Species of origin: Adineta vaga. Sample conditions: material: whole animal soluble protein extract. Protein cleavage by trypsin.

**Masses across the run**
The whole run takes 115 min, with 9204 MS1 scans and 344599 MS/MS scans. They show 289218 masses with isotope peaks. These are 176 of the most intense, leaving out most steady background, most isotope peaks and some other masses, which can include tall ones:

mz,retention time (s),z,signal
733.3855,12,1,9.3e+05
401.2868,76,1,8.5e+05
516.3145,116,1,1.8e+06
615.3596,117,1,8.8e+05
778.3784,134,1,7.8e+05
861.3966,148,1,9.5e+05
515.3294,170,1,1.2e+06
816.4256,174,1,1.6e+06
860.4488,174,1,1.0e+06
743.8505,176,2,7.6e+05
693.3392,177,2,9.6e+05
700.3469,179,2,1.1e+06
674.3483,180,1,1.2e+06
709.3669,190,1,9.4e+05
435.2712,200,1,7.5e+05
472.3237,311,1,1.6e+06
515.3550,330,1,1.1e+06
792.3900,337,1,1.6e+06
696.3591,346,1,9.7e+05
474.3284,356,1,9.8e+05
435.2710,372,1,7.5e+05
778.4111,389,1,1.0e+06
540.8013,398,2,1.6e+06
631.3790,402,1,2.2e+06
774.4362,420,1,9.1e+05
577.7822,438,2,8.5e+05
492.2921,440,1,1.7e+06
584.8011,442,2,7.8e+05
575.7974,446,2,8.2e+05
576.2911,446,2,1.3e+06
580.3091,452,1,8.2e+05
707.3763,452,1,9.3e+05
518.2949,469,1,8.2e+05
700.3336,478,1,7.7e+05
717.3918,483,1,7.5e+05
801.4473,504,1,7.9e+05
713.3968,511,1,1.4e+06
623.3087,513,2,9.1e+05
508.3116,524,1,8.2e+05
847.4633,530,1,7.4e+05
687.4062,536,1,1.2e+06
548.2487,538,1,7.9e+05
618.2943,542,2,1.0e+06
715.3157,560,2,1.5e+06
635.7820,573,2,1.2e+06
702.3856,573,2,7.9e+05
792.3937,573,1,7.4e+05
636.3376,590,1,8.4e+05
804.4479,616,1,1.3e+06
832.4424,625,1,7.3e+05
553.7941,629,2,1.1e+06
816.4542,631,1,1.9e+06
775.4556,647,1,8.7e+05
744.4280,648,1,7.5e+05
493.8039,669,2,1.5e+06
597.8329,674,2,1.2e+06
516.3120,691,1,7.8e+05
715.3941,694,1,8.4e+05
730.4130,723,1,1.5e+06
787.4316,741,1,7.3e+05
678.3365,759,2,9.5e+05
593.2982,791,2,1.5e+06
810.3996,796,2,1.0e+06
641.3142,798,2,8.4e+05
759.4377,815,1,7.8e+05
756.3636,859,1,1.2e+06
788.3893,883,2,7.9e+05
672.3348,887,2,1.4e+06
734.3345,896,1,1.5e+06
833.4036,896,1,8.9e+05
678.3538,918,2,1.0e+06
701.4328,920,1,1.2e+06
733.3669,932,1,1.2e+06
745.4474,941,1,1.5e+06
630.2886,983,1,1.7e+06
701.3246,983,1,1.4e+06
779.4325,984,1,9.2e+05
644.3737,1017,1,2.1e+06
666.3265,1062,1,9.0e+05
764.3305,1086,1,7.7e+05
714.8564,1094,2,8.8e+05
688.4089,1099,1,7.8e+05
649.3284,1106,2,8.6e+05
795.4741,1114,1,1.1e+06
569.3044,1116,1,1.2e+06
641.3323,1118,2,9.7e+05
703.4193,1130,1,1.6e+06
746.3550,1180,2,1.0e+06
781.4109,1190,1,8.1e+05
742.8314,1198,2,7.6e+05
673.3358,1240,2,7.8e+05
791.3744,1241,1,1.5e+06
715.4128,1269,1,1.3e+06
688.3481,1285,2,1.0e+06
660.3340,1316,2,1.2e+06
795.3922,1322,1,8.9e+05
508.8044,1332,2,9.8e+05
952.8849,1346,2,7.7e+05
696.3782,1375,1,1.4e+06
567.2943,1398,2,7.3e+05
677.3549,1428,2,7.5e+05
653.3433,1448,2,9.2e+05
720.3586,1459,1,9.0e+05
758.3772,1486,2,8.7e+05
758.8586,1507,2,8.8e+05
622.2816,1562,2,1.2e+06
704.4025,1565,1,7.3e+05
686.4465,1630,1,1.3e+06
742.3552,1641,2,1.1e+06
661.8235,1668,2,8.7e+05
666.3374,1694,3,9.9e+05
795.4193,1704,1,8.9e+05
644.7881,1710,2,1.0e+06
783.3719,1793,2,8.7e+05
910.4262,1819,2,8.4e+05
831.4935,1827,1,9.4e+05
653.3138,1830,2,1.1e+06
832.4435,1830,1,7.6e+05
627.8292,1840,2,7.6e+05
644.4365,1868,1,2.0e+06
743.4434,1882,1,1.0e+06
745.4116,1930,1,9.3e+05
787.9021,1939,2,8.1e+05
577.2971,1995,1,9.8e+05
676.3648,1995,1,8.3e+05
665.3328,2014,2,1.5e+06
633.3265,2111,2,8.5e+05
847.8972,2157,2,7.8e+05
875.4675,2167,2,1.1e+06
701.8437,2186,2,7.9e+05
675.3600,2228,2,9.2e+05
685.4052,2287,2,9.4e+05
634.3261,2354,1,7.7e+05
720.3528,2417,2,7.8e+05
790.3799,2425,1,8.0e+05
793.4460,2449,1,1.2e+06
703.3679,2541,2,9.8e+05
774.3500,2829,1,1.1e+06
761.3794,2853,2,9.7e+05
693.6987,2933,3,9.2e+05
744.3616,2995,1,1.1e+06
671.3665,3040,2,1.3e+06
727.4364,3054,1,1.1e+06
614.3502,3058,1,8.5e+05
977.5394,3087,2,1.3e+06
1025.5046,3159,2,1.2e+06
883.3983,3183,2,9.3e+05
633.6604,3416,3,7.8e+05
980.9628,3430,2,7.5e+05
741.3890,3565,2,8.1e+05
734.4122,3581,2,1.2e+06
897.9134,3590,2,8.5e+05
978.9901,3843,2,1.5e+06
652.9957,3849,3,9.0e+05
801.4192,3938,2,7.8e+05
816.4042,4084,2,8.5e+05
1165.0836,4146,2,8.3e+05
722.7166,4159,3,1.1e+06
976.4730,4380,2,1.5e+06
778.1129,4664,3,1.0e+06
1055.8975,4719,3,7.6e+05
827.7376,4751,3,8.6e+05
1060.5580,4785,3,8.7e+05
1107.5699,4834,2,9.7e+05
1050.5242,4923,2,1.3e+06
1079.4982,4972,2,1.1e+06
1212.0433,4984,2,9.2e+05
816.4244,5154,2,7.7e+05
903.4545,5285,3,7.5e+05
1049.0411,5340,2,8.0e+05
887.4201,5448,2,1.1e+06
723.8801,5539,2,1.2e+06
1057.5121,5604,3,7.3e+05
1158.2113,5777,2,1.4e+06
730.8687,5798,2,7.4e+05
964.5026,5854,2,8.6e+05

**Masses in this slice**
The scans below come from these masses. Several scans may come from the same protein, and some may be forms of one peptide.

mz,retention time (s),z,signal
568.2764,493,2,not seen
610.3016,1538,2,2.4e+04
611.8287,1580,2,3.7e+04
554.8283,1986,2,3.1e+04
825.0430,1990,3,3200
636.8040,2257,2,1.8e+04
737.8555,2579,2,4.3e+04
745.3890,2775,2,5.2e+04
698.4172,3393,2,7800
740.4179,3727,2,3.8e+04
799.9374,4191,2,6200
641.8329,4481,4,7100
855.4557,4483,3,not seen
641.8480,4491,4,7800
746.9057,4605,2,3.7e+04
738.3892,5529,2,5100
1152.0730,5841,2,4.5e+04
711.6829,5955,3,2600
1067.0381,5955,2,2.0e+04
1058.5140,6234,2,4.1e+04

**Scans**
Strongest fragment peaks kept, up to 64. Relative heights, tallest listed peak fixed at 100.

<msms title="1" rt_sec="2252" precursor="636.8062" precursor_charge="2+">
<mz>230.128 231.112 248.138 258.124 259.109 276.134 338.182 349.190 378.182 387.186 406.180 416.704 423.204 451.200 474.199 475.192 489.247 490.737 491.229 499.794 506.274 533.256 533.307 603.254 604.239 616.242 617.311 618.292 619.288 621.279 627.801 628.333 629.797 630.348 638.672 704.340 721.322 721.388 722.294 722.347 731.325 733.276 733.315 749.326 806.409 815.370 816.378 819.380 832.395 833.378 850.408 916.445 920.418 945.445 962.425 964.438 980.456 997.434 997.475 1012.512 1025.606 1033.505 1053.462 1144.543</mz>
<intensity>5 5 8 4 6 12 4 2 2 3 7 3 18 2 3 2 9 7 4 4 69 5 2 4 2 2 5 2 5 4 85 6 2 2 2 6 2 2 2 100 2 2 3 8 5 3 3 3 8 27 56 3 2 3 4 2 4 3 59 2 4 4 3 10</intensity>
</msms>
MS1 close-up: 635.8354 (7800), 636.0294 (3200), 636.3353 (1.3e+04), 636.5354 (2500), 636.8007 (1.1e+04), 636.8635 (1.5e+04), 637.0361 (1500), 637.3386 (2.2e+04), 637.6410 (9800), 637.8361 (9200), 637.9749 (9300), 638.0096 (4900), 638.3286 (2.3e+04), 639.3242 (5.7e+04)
Possible peptides:
1) QFFQSEPAYR [0.99]
Source protein: dynamin GTPase (XAT740_LOCUS1673, A0A813QZF9, Adineta ricciae)
Explained peaks: y6 722.347, p-H2O++ 627.801, y4 506.274, y8 997.475, y7 850.408, y7-NH3 833.378, b3 423.204, b2 276.134, y9 1144.543, y4-NH3 489.247, a2 248.138, b6-H2O 749.326, y7-H2O 832.395, b3-NH3 406.180, y6-H2O 704.340, b2-NH3 259.109, b4-H2O 533.256, y5-H2O 617.311, b2-H2O 258.124, y8-NH3 980.456, y2 338.182, y7-H2O++ 416.704, y5-NH3 618.292

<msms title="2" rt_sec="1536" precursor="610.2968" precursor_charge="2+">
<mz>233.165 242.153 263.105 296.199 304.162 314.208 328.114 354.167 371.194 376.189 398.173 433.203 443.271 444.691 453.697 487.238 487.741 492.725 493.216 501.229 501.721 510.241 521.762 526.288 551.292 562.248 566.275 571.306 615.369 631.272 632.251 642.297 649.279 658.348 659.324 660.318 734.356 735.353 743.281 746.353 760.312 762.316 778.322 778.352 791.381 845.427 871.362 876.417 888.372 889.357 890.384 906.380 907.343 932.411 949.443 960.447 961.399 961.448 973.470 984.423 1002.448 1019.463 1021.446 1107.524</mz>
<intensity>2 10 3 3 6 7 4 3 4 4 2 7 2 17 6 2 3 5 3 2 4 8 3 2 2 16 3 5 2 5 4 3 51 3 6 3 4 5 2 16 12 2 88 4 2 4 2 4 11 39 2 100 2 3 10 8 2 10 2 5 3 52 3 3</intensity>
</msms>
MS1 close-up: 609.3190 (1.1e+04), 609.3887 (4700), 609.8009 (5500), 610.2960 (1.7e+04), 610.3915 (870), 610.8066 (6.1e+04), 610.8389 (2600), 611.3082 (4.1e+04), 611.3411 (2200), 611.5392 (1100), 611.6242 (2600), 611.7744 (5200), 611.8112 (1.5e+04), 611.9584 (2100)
Possible peptides:
1) SLLQESEEER [0.99]
Source protein: dynamin GTPase (XAT740_LOCUS1673, A0A813QZF9, Adineta ricciae)
Explained peaks: y7 906.380, y6 778.322, y8 1019.463, y5 649.279, y7-NH3 889.357, y7-H2O++ 444.691, y4 562.248, y6-H2O 760.312, y7-H2O 888.372, y8++ 510.241, y3 433.203, b3 314.208, y7++ 453.697, y2 304.162, y5-H2O 631.272, b5 571.306, int LQE 371.194, y8-NH3++ 501.721, y5-NH3 632.251, y8-NH3 1002.448, b3-H2O 296.199, b6 658.348, y8-H2O++ 501.229
Likely interfering peptide: IFDVSNNQQR (2+, m/z 610.81): b3 376.189, y5 659.324, y6 746.353, y7 845.427, y8 960.447, y9 1107.524

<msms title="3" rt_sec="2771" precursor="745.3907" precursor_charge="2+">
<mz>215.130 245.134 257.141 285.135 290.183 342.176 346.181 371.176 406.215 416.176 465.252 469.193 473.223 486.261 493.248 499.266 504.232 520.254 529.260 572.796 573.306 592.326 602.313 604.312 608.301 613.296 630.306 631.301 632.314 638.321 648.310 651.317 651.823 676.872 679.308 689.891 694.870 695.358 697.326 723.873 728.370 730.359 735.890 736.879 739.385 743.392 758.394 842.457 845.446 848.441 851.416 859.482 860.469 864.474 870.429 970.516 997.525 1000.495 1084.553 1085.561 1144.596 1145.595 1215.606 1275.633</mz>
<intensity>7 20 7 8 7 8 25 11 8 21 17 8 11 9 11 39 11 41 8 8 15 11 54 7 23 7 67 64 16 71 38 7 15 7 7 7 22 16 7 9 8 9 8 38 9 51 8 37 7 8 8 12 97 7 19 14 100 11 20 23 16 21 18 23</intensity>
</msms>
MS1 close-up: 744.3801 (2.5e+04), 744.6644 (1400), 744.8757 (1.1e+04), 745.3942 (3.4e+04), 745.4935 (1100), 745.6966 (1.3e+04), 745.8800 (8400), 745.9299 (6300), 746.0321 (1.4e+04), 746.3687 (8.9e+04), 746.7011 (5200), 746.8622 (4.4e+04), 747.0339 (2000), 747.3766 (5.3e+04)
Possible peptides:
1) TIMFHIVQNMQK [0.99]
Source protein: dynamin GTPase (XAT740_LOCUS1673, A0A813QZF9, Adineta ricciae)
Explained peaks: y8 997.525, y7 860.469, y10++ 638.321, b5 630.306, a5 602.313, b6 743.392, y4 520.254, y8++ 499.266, p-NH3++ 736.879, y5 648.310, b7 842.457, b3 346.181, b9 isotope 1085.561, y10 1275.633, b10++ 608.301, y11++ 694.870, int MFH 416.176, y9 isotope 1145.595, int IM 245.134, b9 1084.553, b10 1215.606, a4 465.252, y9 1144.596, b8 970.516, b4 493.248, y6-NH3 730.359, int VQN 342.176, y9++ 572.796, y3 406.215, int IMFH 529.260, int FH 285.135, int FH-CO 257.141

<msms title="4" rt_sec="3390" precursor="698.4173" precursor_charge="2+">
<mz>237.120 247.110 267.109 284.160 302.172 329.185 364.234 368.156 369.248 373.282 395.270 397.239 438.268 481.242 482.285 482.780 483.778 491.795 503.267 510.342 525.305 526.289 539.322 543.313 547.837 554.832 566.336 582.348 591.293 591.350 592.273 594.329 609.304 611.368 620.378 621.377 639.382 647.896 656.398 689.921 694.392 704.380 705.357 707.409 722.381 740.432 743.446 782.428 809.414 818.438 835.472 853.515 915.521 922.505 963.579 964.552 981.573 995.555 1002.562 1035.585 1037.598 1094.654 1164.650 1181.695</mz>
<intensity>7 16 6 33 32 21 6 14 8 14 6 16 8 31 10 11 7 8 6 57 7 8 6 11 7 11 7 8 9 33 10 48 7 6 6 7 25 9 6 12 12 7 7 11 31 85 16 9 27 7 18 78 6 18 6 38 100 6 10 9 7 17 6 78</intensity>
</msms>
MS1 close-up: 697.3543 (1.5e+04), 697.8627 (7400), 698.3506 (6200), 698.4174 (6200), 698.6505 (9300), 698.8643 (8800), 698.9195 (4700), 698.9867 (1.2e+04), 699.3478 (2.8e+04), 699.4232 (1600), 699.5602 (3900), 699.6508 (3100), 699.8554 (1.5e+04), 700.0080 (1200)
Possible peptides:
1) TLSIQLTEHILK [0.50]
2) TLSLQLTEHILK [0.50]
Source protein: dynamin GTPase (XAT740_LOCUS1673, A0A813QZF9, Adineta ricciae)
Explained peaks, assuming the first: y8 981.573, y6 740.432, y7 853.515, y10 1181.695, y4 510.342, y8-NH3 964.552, y10++ 591.350, b3-H2O 284.160, b3 302.172, int LTEH 481.242, y5 639.382, int SIQ 329.185, y9 1094.654, y3 373.282, int TEH 368.156, b5 543.313, y8-NH3++ 482.780, y8-H2O++ 482.285, y11++ 647.896, b5-NH3 526.289, y10-H2O++ 582.348, y5-H2O 621.377, y9++ 547.837, b5-H2O 525.305, int EH 267.109, b9-H2O++ 503.267, int HIL 364.234, y9-NH3++ 539.322, b6 656.398

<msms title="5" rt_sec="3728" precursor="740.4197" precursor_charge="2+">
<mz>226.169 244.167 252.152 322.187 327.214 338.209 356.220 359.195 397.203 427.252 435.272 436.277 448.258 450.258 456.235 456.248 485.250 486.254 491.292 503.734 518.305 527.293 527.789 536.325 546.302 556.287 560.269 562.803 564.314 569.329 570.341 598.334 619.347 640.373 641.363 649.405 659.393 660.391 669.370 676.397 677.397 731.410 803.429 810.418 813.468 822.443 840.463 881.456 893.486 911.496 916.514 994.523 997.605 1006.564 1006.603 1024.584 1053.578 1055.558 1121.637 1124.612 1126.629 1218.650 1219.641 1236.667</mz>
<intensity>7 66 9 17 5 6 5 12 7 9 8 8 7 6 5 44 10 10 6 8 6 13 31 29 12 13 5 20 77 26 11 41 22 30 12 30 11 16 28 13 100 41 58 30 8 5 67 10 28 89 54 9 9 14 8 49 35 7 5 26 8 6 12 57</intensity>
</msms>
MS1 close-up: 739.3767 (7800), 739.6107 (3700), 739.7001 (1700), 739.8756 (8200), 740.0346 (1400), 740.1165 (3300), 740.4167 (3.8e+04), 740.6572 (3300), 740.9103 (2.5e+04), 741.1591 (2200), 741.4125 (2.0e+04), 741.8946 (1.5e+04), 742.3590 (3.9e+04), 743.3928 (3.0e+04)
Possible peptides:
1) ELLAHLYALPDPK [0.99]
Source protein: dynamin GTPase (XAT740_LOCUS1673, A0A813QZF9, Adineta ricciae)
Explained peaks: b6 677.397, b8 911.496, b5 564.314, b7 840.463, y2 244.167, y7 803.429, b11 1236.667, y8 916.514, b9 1024.584, y4 456.248, p-H2O++ 731.410, y9 1053.578, a6 649.405, y6 640.373, b8-H2O 893.486, y10 1124.612, y5 569.329, y11++ 619.347, y10++ 562.803, int LAH 322.187, b9-H2O 1006.564, y9++ 527.293, b5-H2O 546.302, y3 359.195, b6-H2O 659.393, int AHLY 485.250, b4 427.252, int LLAH 435.272, b11-H2O 1218.650, b3-H2O 338.209, b3 356.220, b10 1121.637, b7-H2O 822.443

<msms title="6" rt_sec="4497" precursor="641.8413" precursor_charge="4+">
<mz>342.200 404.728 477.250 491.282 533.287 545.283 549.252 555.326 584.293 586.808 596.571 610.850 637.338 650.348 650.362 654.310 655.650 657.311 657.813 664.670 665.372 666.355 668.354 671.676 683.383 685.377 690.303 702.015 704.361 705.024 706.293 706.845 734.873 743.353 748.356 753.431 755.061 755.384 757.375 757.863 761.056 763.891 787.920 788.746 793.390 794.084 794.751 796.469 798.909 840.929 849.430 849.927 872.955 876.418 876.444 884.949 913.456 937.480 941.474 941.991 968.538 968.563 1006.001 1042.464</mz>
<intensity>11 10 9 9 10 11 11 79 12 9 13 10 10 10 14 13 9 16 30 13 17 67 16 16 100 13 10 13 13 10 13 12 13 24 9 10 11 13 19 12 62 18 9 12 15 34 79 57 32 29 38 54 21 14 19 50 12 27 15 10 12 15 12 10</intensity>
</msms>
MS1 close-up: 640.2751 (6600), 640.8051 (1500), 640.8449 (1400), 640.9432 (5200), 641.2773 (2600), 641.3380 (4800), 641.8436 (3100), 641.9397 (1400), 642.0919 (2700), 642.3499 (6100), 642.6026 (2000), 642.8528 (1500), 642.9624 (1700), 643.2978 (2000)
Possible peptides:
1) ALVGLTHELREDFDTALQGTHLK [0.90]
Source protein: dynamin GTPase (XAT740_LOCUS1673, A0A813QZF9, Adineta ricciae)
Explained peaks: y6 683.383, y5 555.326, y6-NH3 666.355, y20+++ 761.056, y7 796.469, b15++ isotope 849.927, b16++ 884.949, b15++ 849.430, y21+++ 794.084, b14++ 798.909, b15-NH3++ 840.929, b16-NH3++ 876.444, y6-H2O 665.372, y9 968.563, b17++ 941.474, y18+++ 704.361, y6++ 342.200, y10-H2O++ 533.287, p-H2O++++ 637.338

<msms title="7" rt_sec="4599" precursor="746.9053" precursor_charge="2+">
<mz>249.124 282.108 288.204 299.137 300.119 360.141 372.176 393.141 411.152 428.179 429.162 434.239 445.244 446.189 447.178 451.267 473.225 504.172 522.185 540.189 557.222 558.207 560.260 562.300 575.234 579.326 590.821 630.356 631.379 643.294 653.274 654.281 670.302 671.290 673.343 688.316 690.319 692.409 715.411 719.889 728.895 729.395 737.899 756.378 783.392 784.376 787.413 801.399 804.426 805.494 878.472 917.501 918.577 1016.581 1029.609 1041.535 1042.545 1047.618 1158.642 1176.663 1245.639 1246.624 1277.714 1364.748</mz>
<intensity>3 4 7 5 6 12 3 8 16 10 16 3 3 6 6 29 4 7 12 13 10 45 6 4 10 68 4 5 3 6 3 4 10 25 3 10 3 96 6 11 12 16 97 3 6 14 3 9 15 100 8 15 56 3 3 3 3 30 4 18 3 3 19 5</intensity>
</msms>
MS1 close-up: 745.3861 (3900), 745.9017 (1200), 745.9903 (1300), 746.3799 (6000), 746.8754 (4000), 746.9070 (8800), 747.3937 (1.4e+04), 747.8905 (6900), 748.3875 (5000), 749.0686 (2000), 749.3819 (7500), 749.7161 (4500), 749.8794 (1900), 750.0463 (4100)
Possible peptides:
1) QSTEELLIQYLR [0.99]
Source protein: dynamin GTPase (XAT740_LOCUS1673, A0A813QZF9, Adineta ricciae)
Explained peaks: y6 805.494, p-H2O++ 737.899, y5 692.409, y4 579.326, y7 918.577, b5-NH3 558.207, y8 1047.618, y3 451.267, b6-NH3 671.290, y10 1277.714, y9 1176.663, b4-NH3 429.162, b7-NH3 784.376, int TEE 360.141, b5 575.234, b4-H2O 428.179, b5-H2O 557.222, b6-H2O 670.302, b6 688.316, b7 801.399, y2 288.204, b7-H2O 783.392, b4 446.189, b3-NH3 300.119, b3-H2O 299.137, y10-H2O++ 630.356, y11 1364.748, int TEEL 473.225, y4-NH3 562.300, y3-NH3 434.239, b9 1042.545, y8-H2O 1029.609, int EEL 372.176

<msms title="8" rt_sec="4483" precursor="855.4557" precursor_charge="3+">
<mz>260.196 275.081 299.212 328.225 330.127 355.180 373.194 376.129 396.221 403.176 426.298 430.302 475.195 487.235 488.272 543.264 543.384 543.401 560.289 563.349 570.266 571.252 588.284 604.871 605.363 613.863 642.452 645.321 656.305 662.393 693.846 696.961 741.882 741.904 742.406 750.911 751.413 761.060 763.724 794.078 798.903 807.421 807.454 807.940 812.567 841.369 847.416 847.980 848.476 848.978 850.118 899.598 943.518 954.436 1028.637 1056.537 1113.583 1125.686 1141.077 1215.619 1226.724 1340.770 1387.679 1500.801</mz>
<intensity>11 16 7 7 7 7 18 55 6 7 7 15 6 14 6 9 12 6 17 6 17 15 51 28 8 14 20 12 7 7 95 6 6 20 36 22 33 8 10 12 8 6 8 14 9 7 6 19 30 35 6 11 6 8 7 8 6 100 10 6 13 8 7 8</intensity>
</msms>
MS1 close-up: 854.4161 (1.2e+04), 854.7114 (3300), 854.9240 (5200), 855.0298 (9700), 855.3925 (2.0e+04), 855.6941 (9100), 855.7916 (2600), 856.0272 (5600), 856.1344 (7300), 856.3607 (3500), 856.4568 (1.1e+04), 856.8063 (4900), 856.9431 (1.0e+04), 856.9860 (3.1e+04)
Same neutral mass as scan 6, at another charge and at about the same time. The peaks in common include that scan's b14++, y20+++ and y21+++.
Possible peptides:
1) ALVGLTHELREDFDTALQGTHLK [0.60]
2) something unlisted [0.40]
Source protein: dynamin GTPase (XAT740_LOCUS1673, A0A813QZF9, Adineta ricciae), if the peptide is right
Explained peaks: y21+++ 794.078, y2 260.196, y20++ 1141.077, y20+++ 761.060, b14++ 798.903

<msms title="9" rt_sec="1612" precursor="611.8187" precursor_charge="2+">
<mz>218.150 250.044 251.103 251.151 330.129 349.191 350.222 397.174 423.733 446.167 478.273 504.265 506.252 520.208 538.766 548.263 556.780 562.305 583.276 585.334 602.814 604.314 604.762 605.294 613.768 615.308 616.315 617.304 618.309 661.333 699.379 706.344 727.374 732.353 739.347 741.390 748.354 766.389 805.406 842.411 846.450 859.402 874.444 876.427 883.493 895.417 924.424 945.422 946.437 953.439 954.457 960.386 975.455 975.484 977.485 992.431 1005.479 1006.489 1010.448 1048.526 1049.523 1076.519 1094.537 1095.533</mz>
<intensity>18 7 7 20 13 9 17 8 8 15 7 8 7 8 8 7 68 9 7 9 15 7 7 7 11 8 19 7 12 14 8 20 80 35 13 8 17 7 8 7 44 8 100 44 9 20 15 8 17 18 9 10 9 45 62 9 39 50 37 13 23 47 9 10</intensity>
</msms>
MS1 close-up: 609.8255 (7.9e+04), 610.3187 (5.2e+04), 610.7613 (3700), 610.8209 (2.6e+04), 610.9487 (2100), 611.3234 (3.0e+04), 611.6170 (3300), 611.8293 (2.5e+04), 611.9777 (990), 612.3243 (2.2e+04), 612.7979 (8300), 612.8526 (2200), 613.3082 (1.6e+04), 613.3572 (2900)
Possible peptides:
1) IRDVEGGFMAK [0.98]
Source protein: dynamin GTPase (XAT740_LOCUS1673, A0A813QZF9, Adineta ricciae)
Explained peaks: b8 874.444, b7 727.374, a9 977.485, b10 1076.519, a8 846.450, b9 1005.479, y9 953.439, y2 218.150, p-H2O++ 602.814, y7 739.347, a10 1048.526, y3 349.191, b10++ 538.766, a7 699.379

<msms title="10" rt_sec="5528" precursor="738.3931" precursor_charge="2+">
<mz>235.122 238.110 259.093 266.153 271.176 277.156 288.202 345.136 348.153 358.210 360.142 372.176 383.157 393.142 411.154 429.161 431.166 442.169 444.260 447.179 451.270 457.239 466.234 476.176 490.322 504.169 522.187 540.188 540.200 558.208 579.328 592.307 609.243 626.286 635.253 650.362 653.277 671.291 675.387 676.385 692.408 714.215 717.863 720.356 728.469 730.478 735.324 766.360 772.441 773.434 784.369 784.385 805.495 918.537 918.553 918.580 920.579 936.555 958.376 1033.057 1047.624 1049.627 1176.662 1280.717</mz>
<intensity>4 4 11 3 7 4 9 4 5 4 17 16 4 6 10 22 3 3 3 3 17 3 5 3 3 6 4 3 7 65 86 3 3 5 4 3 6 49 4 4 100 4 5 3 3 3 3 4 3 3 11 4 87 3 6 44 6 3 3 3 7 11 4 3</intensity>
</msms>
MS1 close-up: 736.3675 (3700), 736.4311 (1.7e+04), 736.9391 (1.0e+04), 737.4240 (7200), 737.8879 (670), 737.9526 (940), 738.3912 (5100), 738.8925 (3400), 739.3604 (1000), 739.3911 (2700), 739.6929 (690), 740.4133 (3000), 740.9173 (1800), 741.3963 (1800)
Compared with scan 7, this peptide measures about 17.02 Da lighter. Recurring here: scan 7's y2, y3, y4, y5, y6, y7, y8 and y9. Shifted by that mass: that scan's b4 to 429.161, b5 to 558.208, b6 to 671.291, b7 to 784.369.
Possible peptides:
1) [Gln->pyro-Glu]-QSTEELLIQYLR [0.99]
Source protein: dynamin GTPase (XAT740_LOCUS1673, A0A813QZF9, Adineta ricciae)
Explained peaks: y5 692.408, y6 805.495, y4 579.328, b5 558.208, b6 671.291, y7 918.580, b4 429.161, y3 451.270, int TEE 360.142, int EEL 372.176, int EE 259.093, b7 784.369, b4-H2O 411.154, y2 288.202, y8 1047.624, y2-NH3 271.176, b6-H2O 653.277, int YL 277.156, y9 1176.662, b7-H2O 766.360, y5-NH3 675.387, b5-H2O 540.188

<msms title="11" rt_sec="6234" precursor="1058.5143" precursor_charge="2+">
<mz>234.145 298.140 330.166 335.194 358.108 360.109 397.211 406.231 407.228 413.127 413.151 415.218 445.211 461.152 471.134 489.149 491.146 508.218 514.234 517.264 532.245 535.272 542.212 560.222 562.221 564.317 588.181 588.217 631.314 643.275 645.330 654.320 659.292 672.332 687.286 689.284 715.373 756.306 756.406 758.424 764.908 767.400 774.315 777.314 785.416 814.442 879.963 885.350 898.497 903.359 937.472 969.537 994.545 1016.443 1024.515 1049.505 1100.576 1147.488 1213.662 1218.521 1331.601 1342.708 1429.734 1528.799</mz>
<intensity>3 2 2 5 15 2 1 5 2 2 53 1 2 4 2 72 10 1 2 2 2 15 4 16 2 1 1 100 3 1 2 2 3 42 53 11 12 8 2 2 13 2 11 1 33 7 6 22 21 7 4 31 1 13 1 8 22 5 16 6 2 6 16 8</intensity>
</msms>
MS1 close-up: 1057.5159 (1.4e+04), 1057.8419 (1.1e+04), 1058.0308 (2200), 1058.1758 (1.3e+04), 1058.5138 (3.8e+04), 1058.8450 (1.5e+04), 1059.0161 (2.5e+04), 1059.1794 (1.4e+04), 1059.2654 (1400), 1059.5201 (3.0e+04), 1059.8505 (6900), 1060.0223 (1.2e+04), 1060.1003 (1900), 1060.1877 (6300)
Possible peptides:
1) C[Pyro-carbamidomethyl]VDMVVSELMAIIHEATSK [0.75]
2) something unlisted [0.25]
Source protein: dynamin GTPase (XAT740_LOCUS1673, A0A813QZF9, Adineta ricciae), if the peptide is right
Explained peaks: b5 588.217, b4 489.149, b6 687.286, y6 672.332, y7 785.416, y9 969.537, b8-H2O 885.350, y10 1100.576, y8 898.497, a5 560.222, y11 1213.662, y13 1429.734, b3 358.108, y5 535.272, y14++ 764.908, b9 1016.443, y13++ 715.373, b7 774.315, b7-H2O 756.306, p-H2O++ 1049.505, y14 1528.799, b8 903.359, y15++ 814.442, b11 1218.521, y16++ 879.963, y12 1342.708, y3 335.194, y4 406.231, b10 1147.488, a4 461.152, y17++ 937.472, a6 659.292, y2 234.145, y5-H2O 517.264, y7-H2O 767.400, int SEL 330.166, y6-H2O 654.320, b4-H2O 471.134, b12 1331.601, int VDMV 445.211, int VVSE 415.218

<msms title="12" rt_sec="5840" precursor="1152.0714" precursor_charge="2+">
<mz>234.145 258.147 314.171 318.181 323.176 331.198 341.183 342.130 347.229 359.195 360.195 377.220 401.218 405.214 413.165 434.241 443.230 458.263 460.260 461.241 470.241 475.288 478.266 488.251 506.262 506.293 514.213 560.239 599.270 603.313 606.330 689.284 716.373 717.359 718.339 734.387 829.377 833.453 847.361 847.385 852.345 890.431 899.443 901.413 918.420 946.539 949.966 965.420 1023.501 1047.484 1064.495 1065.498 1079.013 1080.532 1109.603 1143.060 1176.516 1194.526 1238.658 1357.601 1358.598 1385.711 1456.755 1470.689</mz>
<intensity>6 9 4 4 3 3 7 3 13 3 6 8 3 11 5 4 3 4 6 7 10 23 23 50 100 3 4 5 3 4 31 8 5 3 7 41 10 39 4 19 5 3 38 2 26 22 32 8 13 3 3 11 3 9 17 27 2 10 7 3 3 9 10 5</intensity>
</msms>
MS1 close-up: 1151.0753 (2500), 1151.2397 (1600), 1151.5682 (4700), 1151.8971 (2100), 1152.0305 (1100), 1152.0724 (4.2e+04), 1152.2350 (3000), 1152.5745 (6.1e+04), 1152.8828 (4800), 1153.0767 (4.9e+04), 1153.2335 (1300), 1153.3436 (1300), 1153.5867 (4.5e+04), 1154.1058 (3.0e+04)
Possible peptides:
1) SGLFTPDEAFEYIVQM[Oxidation]QIAK [0.95]
Source protein: dynamin GTPase (XAT740_LOCUS1673, A0A813QZF9, Adineta ricciae)
Explained peaks: b5 506.262, b5-H2O 488.251, y6 734.387, y7 833.453, y15++ 899.443, y16++ 949.966, y5 606.330, p-H2O++ 1143.060, b9 918.420, a5 478.266, y8 946.539, b8 847.385, y9 1109.603, y17++ 1023.501, b4 405.214, b10 1065.498, y12 1456.755, b11 1194.526, b8-H2O 829.377, b3 258.147, y11 1385.711, int PDEAFE 689.284, a4 377.220, y10 1238.658, b7 718.339, int PDEAF 560.239, b13 1470.689, int PDEA 413.165, b6 603.313, int GLF 318.181, int PDE 342.130, y15-H2O++ 890.431, y6-NH3 717.359, b12 isotope 1358.598, b12 1357.601, b10-H2O 1047.484, b11-H2O 1176.516

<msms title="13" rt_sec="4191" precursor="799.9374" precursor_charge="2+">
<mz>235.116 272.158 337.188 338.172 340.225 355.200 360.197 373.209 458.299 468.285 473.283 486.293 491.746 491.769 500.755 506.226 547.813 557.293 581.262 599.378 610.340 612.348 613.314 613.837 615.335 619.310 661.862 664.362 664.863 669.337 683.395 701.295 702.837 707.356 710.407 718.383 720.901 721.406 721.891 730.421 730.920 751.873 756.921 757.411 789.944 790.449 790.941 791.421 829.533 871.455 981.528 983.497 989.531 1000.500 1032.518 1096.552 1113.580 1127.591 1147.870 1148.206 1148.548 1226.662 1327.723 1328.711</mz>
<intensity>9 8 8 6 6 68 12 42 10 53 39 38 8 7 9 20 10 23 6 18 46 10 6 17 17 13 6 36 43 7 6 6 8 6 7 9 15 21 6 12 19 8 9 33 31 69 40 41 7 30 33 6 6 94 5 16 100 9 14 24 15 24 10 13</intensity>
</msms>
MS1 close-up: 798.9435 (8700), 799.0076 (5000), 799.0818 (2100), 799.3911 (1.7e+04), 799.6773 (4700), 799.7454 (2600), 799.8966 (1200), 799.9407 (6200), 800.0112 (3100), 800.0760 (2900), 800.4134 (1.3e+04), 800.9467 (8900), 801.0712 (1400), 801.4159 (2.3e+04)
Possible peptides:
1) SALTIIENFHINAR [0.99]
Source protein: dynamin GTPase (XAT740_LOCUS1673, A0A813QZF9, Adineta ricciae)
Explained peaks: y9 1113.580, y8 1000.500, b4-H2O 355.200, b5-H2O 468.285, y5 610.340, y11++ isotope 664.863, b4 373.209, p-NH3++ 791.421, y4 473.283, b5 486.293, y11++ 664.362, y6 757.411, y7 871.455, y10 1226.662, y9++ 557.293, y12++ isotope 721.406, b6 599.378, y10++ 613.837, y9-NH3 1096.552, y12++ 720.901, y3 360.197, y11 1327.723, a5 458.299, y8++ 500.755, y8-H2O++ 491.746, b3 272.158, b7-H2O 710.407, b9 989.531

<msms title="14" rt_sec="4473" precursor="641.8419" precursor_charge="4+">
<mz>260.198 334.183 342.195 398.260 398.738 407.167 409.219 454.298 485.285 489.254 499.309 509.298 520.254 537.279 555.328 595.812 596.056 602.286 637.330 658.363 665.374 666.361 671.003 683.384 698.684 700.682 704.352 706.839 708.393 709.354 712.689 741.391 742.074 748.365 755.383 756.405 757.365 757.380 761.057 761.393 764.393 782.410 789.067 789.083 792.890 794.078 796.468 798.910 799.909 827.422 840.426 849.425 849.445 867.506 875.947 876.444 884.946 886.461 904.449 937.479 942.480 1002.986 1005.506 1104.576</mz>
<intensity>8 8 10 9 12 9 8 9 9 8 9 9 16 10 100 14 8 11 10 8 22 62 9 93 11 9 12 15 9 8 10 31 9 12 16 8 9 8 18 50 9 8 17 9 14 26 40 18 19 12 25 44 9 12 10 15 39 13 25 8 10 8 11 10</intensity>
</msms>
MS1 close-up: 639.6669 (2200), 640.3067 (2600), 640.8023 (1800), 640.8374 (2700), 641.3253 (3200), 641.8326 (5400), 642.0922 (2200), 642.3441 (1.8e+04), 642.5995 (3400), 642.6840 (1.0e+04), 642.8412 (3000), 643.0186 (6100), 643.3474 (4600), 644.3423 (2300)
The same precursor as scan 6 and at about the same time. The peaks in common include scan 6's b16++, y5, y6, y6++, y7, y18+++, y20+++ and y21+++.
Possible peptides:
1) ALVGLTHELREDFDTALQGTHLK [0.90]
Source protein: dynamin GTPase (XAT740_LOCUS1673, A0A813QZF9, Adineta ricciae)
Explained peaks: y5 555.328, y6 683.384, y6-NH3 666.361, b15++ 849.425, y7 796.468, b16++ 884.946, b13++ 741.391, y21+++ 794.078, b15-H2O++ 840.426, y6-H2O 665.374, b14++ 798.910, y20+++ 761.057, b16-NH3++ 876.444, y21++++ 595.812, y7++ 398.738, y18+++ 704.352, y8 867.506, b18++ 1005.506, p-H2O++++ 637.330, y6++ 342.195, b16-H2O++ 875.947, b5 454.298, y2 260.198, int GLTH 409.219

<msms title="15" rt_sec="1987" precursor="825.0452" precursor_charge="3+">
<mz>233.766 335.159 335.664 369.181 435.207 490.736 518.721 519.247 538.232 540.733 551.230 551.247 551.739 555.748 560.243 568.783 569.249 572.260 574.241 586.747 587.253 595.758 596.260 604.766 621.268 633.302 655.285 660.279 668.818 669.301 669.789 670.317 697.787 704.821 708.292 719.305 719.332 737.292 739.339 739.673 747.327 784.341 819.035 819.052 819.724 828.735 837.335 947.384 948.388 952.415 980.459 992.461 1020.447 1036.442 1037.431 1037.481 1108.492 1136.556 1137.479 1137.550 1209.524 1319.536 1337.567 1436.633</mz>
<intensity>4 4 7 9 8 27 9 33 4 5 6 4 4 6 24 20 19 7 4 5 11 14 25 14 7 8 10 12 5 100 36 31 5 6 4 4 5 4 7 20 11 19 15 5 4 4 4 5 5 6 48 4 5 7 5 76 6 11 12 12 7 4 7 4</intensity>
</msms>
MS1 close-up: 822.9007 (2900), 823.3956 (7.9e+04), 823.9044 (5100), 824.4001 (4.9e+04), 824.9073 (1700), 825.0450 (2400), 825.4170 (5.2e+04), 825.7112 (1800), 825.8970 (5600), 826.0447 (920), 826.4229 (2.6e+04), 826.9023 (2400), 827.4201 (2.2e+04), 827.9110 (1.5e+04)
Possible peptides: no confident match

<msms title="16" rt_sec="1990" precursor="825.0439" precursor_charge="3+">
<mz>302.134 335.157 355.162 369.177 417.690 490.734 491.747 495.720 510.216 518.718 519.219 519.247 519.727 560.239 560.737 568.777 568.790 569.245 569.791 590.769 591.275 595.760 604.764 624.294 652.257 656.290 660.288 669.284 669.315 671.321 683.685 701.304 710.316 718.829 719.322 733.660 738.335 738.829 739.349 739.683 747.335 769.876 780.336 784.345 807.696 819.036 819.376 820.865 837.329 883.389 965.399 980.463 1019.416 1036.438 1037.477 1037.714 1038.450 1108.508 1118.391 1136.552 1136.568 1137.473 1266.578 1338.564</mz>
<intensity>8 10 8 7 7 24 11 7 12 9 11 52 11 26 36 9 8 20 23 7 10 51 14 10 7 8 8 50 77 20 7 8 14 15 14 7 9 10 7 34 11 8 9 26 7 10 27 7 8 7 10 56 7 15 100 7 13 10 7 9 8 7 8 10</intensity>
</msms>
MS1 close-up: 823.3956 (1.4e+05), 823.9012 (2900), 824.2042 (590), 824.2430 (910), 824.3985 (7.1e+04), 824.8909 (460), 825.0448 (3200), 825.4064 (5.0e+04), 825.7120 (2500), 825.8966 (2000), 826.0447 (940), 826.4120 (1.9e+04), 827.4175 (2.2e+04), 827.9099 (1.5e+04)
Possible peptides:
1) EQPHED[Methyl]SQATAEVGPVDPHMER [0.50]
2) EQPHE[Methyl]DSQATAEVGPVDPHMER [0.30]
3) E[Methyl]QPHEDSQATAEVGPVDPHMER [0.10]
4) something unlisted [0.10]
Source protein: dynamin GTPase (XAT740_LOCUS1673, A0A813QZF9, Adineta ricciae)
Explained peaks, assuming the first: y9 1037.477, y5 669.315, y8 980.463, y9++ 519.247, b11-H2O++ 595.760, b12++ 669.284, b10-NH3++ 560.737, p-NH3+++ 819.376, y6 784.345, b10-H2O++ 560.239, y8++ 490.734, b10++ 569.245, b9 1036.438, b13++ 718.829, b11++ 604.764, b13-NH3++ 710.316, b14++ 747.335, b9++ isotope 519.219, y20++ 1108.508, p-H2O+++ 819.036, y5++ 335.157, b8 965.399, y11-H2O++ 624.294, b14-H2O++ 738.335, y10 1136.552, b9++ 518.718, y10++ 568.777, b5-H2O++ 302.134, b7 837.329, b12-H2O++ 660.288, b3 355.162, b10 1137.473, int GPVD 369.177, b9-NH3 1019.416

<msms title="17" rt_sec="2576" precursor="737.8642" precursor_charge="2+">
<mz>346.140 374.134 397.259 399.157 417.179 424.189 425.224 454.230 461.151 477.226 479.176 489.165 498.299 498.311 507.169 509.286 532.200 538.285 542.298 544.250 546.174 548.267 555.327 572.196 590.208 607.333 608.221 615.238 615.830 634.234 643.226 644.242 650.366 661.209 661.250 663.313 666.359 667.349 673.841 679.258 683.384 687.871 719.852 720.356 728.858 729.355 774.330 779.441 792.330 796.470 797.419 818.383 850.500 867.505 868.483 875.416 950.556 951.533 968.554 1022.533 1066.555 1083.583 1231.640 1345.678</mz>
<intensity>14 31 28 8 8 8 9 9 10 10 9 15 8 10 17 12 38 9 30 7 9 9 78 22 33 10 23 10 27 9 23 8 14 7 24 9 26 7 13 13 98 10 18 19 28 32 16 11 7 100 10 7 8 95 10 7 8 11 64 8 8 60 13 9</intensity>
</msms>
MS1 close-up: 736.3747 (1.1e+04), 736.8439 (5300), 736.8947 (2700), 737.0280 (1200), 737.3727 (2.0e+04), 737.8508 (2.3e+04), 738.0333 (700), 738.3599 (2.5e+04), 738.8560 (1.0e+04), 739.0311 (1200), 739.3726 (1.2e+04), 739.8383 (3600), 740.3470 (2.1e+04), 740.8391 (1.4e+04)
Compared with scan 6, this peptide measures about 1089.62 Da lighter. The peaks in common include scan 6's y5, y6, y7 and y9.
Possible peptides:
1) EDFDTALQGTHLK [0.99]
Source protein: dynamin GTPase (XAT740_LOCUS1673, A0A813QZF9, Adineta ricciae)
Explained peaks: y7 796.470, y6 683.384, y8 867.505, y5 555.327, y9 968.554, y10 1083.583, b5-H2O 590.208, p-NH3++ 729.355, b3-H2O 374.134, y10++ 542.298, y3 397.259, p-H2O++ 728.858, y11++ 615.830, y6-NH3 666.359, b6-H2O 661.250, b5 608.221, b4 507.169, b7-H2O 774.330, b4-H2O 489.165, b6 679.258, y7-NH3 779.441, y9-NH3 951.533, y12 1345.678, a4 479.176, y4 498.299, y10-NH3 1066.555

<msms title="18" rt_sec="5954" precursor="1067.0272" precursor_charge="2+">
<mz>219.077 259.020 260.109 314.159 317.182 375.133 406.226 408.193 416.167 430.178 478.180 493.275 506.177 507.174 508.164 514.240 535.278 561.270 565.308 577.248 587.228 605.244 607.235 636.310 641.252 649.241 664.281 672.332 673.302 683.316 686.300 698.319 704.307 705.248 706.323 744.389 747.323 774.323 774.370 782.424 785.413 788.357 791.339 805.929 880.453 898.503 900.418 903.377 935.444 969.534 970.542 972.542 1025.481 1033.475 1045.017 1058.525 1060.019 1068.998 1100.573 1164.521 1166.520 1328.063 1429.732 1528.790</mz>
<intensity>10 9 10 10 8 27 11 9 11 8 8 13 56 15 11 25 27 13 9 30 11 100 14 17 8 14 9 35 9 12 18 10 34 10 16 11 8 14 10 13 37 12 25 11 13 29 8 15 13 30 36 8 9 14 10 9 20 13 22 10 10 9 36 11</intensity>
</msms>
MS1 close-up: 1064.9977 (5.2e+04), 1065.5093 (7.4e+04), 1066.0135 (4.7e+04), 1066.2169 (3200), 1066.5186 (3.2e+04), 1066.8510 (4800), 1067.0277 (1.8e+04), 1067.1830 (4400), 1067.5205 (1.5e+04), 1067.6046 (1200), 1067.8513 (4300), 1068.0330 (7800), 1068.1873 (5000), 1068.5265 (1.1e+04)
Possible peptides:
1) C[Carbamidomethyl]VDMVVSELMAIIHEATSK [0.99]
Source protein: dynamin GTPase (XAT740_LOCUS1673, A0A813QZF9, Adineta ricciae)
Explained peaks: b5 605.244, b4 506.177, y7 785.413, y13 1429.732, y9 isotope 970.542, y6 672.332, b6 704.307, a5 577.248, y9 969.534, y8 898.503, b3 375.133, y5 535.278, b7 791.339, y10 1100.573, b6-H2O 686.300, b9 1033.475, int IIHE 493.275, b5-H2O 587.228, y15-NH3++ 805.929, y4 406.226, y14 1528.790, b10 1164.521, b2 260.109, p-NH3++ 1058.525, y3-H2O 317.182, a4 478.180

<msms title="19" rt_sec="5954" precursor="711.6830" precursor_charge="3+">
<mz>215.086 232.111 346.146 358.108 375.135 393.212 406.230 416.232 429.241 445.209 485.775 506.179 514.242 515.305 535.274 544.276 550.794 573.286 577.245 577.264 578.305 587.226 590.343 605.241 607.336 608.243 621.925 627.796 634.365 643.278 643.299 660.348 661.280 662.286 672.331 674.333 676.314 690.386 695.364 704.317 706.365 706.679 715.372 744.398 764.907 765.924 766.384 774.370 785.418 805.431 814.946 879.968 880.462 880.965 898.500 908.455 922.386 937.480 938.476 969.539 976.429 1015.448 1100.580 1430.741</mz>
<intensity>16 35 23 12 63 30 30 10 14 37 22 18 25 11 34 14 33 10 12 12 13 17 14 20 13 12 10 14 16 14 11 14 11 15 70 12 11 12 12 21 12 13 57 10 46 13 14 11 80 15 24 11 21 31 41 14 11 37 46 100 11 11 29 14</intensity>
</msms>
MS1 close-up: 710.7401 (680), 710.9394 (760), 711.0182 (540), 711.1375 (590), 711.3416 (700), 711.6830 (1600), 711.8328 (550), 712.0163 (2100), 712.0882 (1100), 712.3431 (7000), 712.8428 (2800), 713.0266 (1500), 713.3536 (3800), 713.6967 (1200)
The same neutral mass as scan 18, in a different charge state and at about the same time. Recurring here: that scan's b6, y4, y5, y6, y7, y8, y9 and y10.
Possible peptides:
1) C[Carbamidomethyl]VDMVVSELMAIIHEATSK [0.99]
Source protein: dynamin GTPase (XAT740_LOCUS1673, A0A813QZF9, Adineta ricciae)
Explained peaks: y9 969.539, y7 785.418, y6 672.331, b3 375.135, y13++ 715.372, y14++ 764.907, y8 898.500, y17++ 937.480, int VDMV 445.209, a2 232.111, y5 535.274, y10++ 550.794, y16++ 2nd isotope 880.965, y4 406.230, y7++ 393.212, y10 1100.580, int VDM 346.146, b6 704.317, y16++ isotope 880.462, b5 605.241, b4 506.179, b5-H2O 587.226, y15-H2O++ 805.431, y11++ 607.336, a5 577.245, y13-H2O++ 706.365, a6 676.314, y16++ 879.968

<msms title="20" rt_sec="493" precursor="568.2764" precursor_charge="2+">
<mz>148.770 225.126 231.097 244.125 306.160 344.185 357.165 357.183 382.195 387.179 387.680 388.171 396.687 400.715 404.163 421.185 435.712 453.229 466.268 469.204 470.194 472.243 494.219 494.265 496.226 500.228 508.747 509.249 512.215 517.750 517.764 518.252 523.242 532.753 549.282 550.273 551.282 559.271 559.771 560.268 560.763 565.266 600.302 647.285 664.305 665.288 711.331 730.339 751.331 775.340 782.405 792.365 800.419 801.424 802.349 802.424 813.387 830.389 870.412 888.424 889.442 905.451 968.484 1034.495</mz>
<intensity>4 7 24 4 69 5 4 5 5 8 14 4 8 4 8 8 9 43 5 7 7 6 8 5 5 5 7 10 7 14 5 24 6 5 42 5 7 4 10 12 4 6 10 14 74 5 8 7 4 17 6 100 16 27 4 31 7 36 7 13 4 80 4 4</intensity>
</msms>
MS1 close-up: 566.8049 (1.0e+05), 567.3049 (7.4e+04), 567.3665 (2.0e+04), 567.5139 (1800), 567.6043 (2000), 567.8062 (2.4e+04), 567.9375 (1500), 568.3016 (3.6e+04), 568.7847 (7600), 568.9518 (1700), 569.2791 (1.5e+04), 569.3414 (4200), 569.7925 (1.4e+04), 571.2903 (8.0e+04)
Possible peptides:
1) TELQDKDMR [0.99]
Source protein: dynamin GTPase (XAT740_LOCUS1673, A0A813QZF9, Adineta ricciae)
Explained peaks: y6 792.365, y7 905.451, y5 664.305, y2 306.160, y7++ 453.229, y4 549.282, b7 830.389, b2 231.097, y6-NH3 775.340, y5-NH3 647.285, y8++ 517.750, y6-H2O++ 387.680, y7-NH3 888.424, y3-NH3 404.163, y3 421.185, y6++ 396.687, y8-H2O++ 508.747, b4 472.243, b3 344.185, p-H2O++ 559.271, y8 1034.495, y6-NH3++ 388.171

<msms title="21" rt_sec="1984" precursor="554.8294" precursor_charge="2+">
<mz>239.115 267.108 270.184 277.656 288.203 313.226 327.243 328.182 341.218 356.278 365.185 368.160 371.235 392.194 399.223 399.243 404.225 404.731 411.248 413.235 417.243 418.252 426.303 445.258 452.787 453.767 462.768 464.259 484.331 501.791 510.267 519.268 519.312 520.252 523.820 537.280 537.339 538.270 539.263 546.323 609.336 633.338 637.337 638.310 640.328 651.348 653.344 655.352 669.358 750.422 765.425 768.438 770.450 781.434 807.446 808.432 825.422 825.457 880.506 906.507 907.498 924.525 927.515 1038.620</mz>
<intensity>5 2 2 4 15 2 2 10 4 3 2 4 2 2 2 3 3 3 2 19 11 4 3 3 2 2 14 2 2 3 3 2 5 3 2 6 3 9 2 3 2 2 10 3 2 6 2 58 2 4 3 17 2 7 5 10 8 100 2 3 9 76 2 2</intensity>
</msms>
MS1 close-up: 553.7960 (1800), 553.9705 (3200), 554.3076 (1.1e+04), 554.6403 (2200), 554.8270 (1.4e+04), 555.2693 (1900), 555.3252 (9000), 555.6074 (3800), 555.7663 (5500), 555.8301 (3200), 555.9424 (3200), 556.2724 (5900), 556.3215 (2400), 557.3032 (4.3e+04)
Possible peptides:
1) ALVGLTHELR [0.99]
Source protein: dynamin GTPase (XAT740_LOCUS1673, A0A813QZF9, Adineta ricciae)
Explained peaks: y7 825.457, y8 924.525, y5 655.352, y7++ 413.235, y6 768.438, y2 288.203, y8++ 462.768, y3 417.243, y5-H2O 637.337, y7-NH3 808.432, y5++ 328.182, y8-NH3 907.498, y4-NH3 537.280, y9++ 519.312, int TH 239.115, y7-H2O 807.446, b4 341.218, y6-H2O 750.422, p-NH3++ 546.323, y8-H2O 906.507, b6-H2O 537.339, y7-H2O++ 404.225, y3-H2O 399.243, int HE 267.108, y8-H2O++ 453.767, a4 313.226

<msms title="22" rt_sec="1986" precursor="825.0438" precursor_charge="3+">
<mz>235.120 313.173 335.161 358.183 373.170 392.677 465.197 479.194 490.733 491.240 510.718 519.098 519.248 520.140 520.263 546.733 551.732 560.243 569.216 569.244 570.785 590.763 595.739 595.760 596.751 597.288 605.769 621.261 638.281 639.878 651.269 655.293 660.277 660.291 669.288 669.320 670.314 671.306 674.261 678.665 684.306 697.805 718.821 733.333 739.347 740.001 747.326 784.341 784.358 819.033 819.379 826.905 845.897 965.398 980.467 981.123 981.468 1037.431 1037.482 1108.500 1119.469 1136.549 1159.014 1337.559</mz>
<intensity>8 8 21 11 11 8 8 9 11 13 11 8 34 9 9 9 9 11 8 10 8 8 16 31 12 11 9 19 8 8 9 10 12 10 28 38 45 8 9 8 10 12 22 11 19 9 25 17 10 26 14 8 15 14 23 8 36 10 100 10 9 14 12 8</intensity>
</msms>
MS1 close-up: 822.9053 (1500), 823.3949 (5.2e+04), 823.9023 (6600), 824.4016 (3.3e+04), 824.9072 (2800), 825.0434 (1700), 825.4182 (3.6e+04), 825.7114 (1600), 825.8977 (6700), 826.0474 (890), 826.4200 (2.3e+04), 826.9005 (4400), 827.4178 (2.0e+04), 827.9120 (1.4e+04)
Possible peptides: no reliable match

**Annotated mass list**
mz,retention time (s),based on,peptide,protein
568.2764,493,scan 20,TELQDKDMR,dynamin GTPase (A0A813QZF9)
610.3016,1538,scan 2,SLLQESEEER,dynamin GTPase (A0A813QZF9)
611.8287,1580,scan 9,IRDVEGGFMAK,dynamin GTPase (A0A813QZF9)
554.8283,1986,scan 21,ALVGLTHELR,dynamin GTPase (A0A813QZF9)
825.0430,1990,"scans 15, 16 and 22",EQPHED[Methyl]SQATAEVGPVDPHMER (site uncertain),dynamin GTPase (A0A813QZF9)
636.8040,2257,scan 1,QFFQSEPAYR,dynamin GTPase (A0A813QZF9)
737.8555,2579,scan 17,EDFDTALQGTHLK,dynamin GTPase (A0A813QZF9)
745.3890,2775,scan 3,TIMFHIVQNMQK,dynamin GTPase (A0A813QZF9)
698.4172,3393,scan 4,TLSIQLTEHILK (I or L uncertain),dynamin GTPase (A0A813QZF9)
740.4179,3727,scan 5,ELLAHLYALPDPK,dynamin GTPase (A0A813QZF9)
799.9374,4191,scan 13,SALTIIENFHINAR,dynamin GTPase (A0A813QZF9)
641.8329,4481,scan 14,ALVGLTHELREDFDTALQGTHLK,dynamin GTPase (A0A813QZF9)
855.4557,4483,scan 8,ALVGLTHELREDFDTALQGTHLK (uncertain),"dynamin GTPase (A0A813QZF9), if the peptide is right"
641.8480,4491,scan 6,ALVGLTHELREDFDTALQGTHLK,dynamin GTPase (A0A813QZF9)
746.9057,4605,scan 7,QSTEELLIQYLR,dynamin GTPase (A0A813QZF9)
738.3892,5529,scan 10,[Gln->pyro-Glu]-QSTEELLIQYLR,dynamin GTPase (A0A813QZF9)
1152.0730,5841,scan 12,SGLFTPDEAFEYIVQM[Oxidation]QIAK,dynamin GTPase (A0A813QZF9)
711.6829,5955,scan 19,C[Carbamidomethyl]VDMVVSELMAIIHEATSK,dynamin GTPase (A0A813QZF9)
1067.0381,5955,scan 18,C[Carbamidomethyl]VDMVVSELMAIIHEATSK,dynamin GTPase (A0A813QZF9)
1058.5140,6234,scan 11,C[Pyro-carbamidomethyl]VDMVVSELMAIIHEATSK (uncertain),"dynamin GTPase (A0A813QZF9), if the peptide is right"

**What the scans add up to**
- Scans 1, 2, 3, 4, 5, 6, 7, 9, 10, 12, 13, 14, 16, 17, 18, 19, 20 and 21: 15 peptides of dynamin GTPase (XAT740_LOCUS1673, A0A813QZF9, Adineta ricciae). These scans cover residues 267-276, 290-301, 340-362, 390-398, 413-432, 440-458, 467-478, 580-590, 638-659, 686-697, 702-724 and 739-752 of its 942 residues. Scans 8 and 11 may belong here too.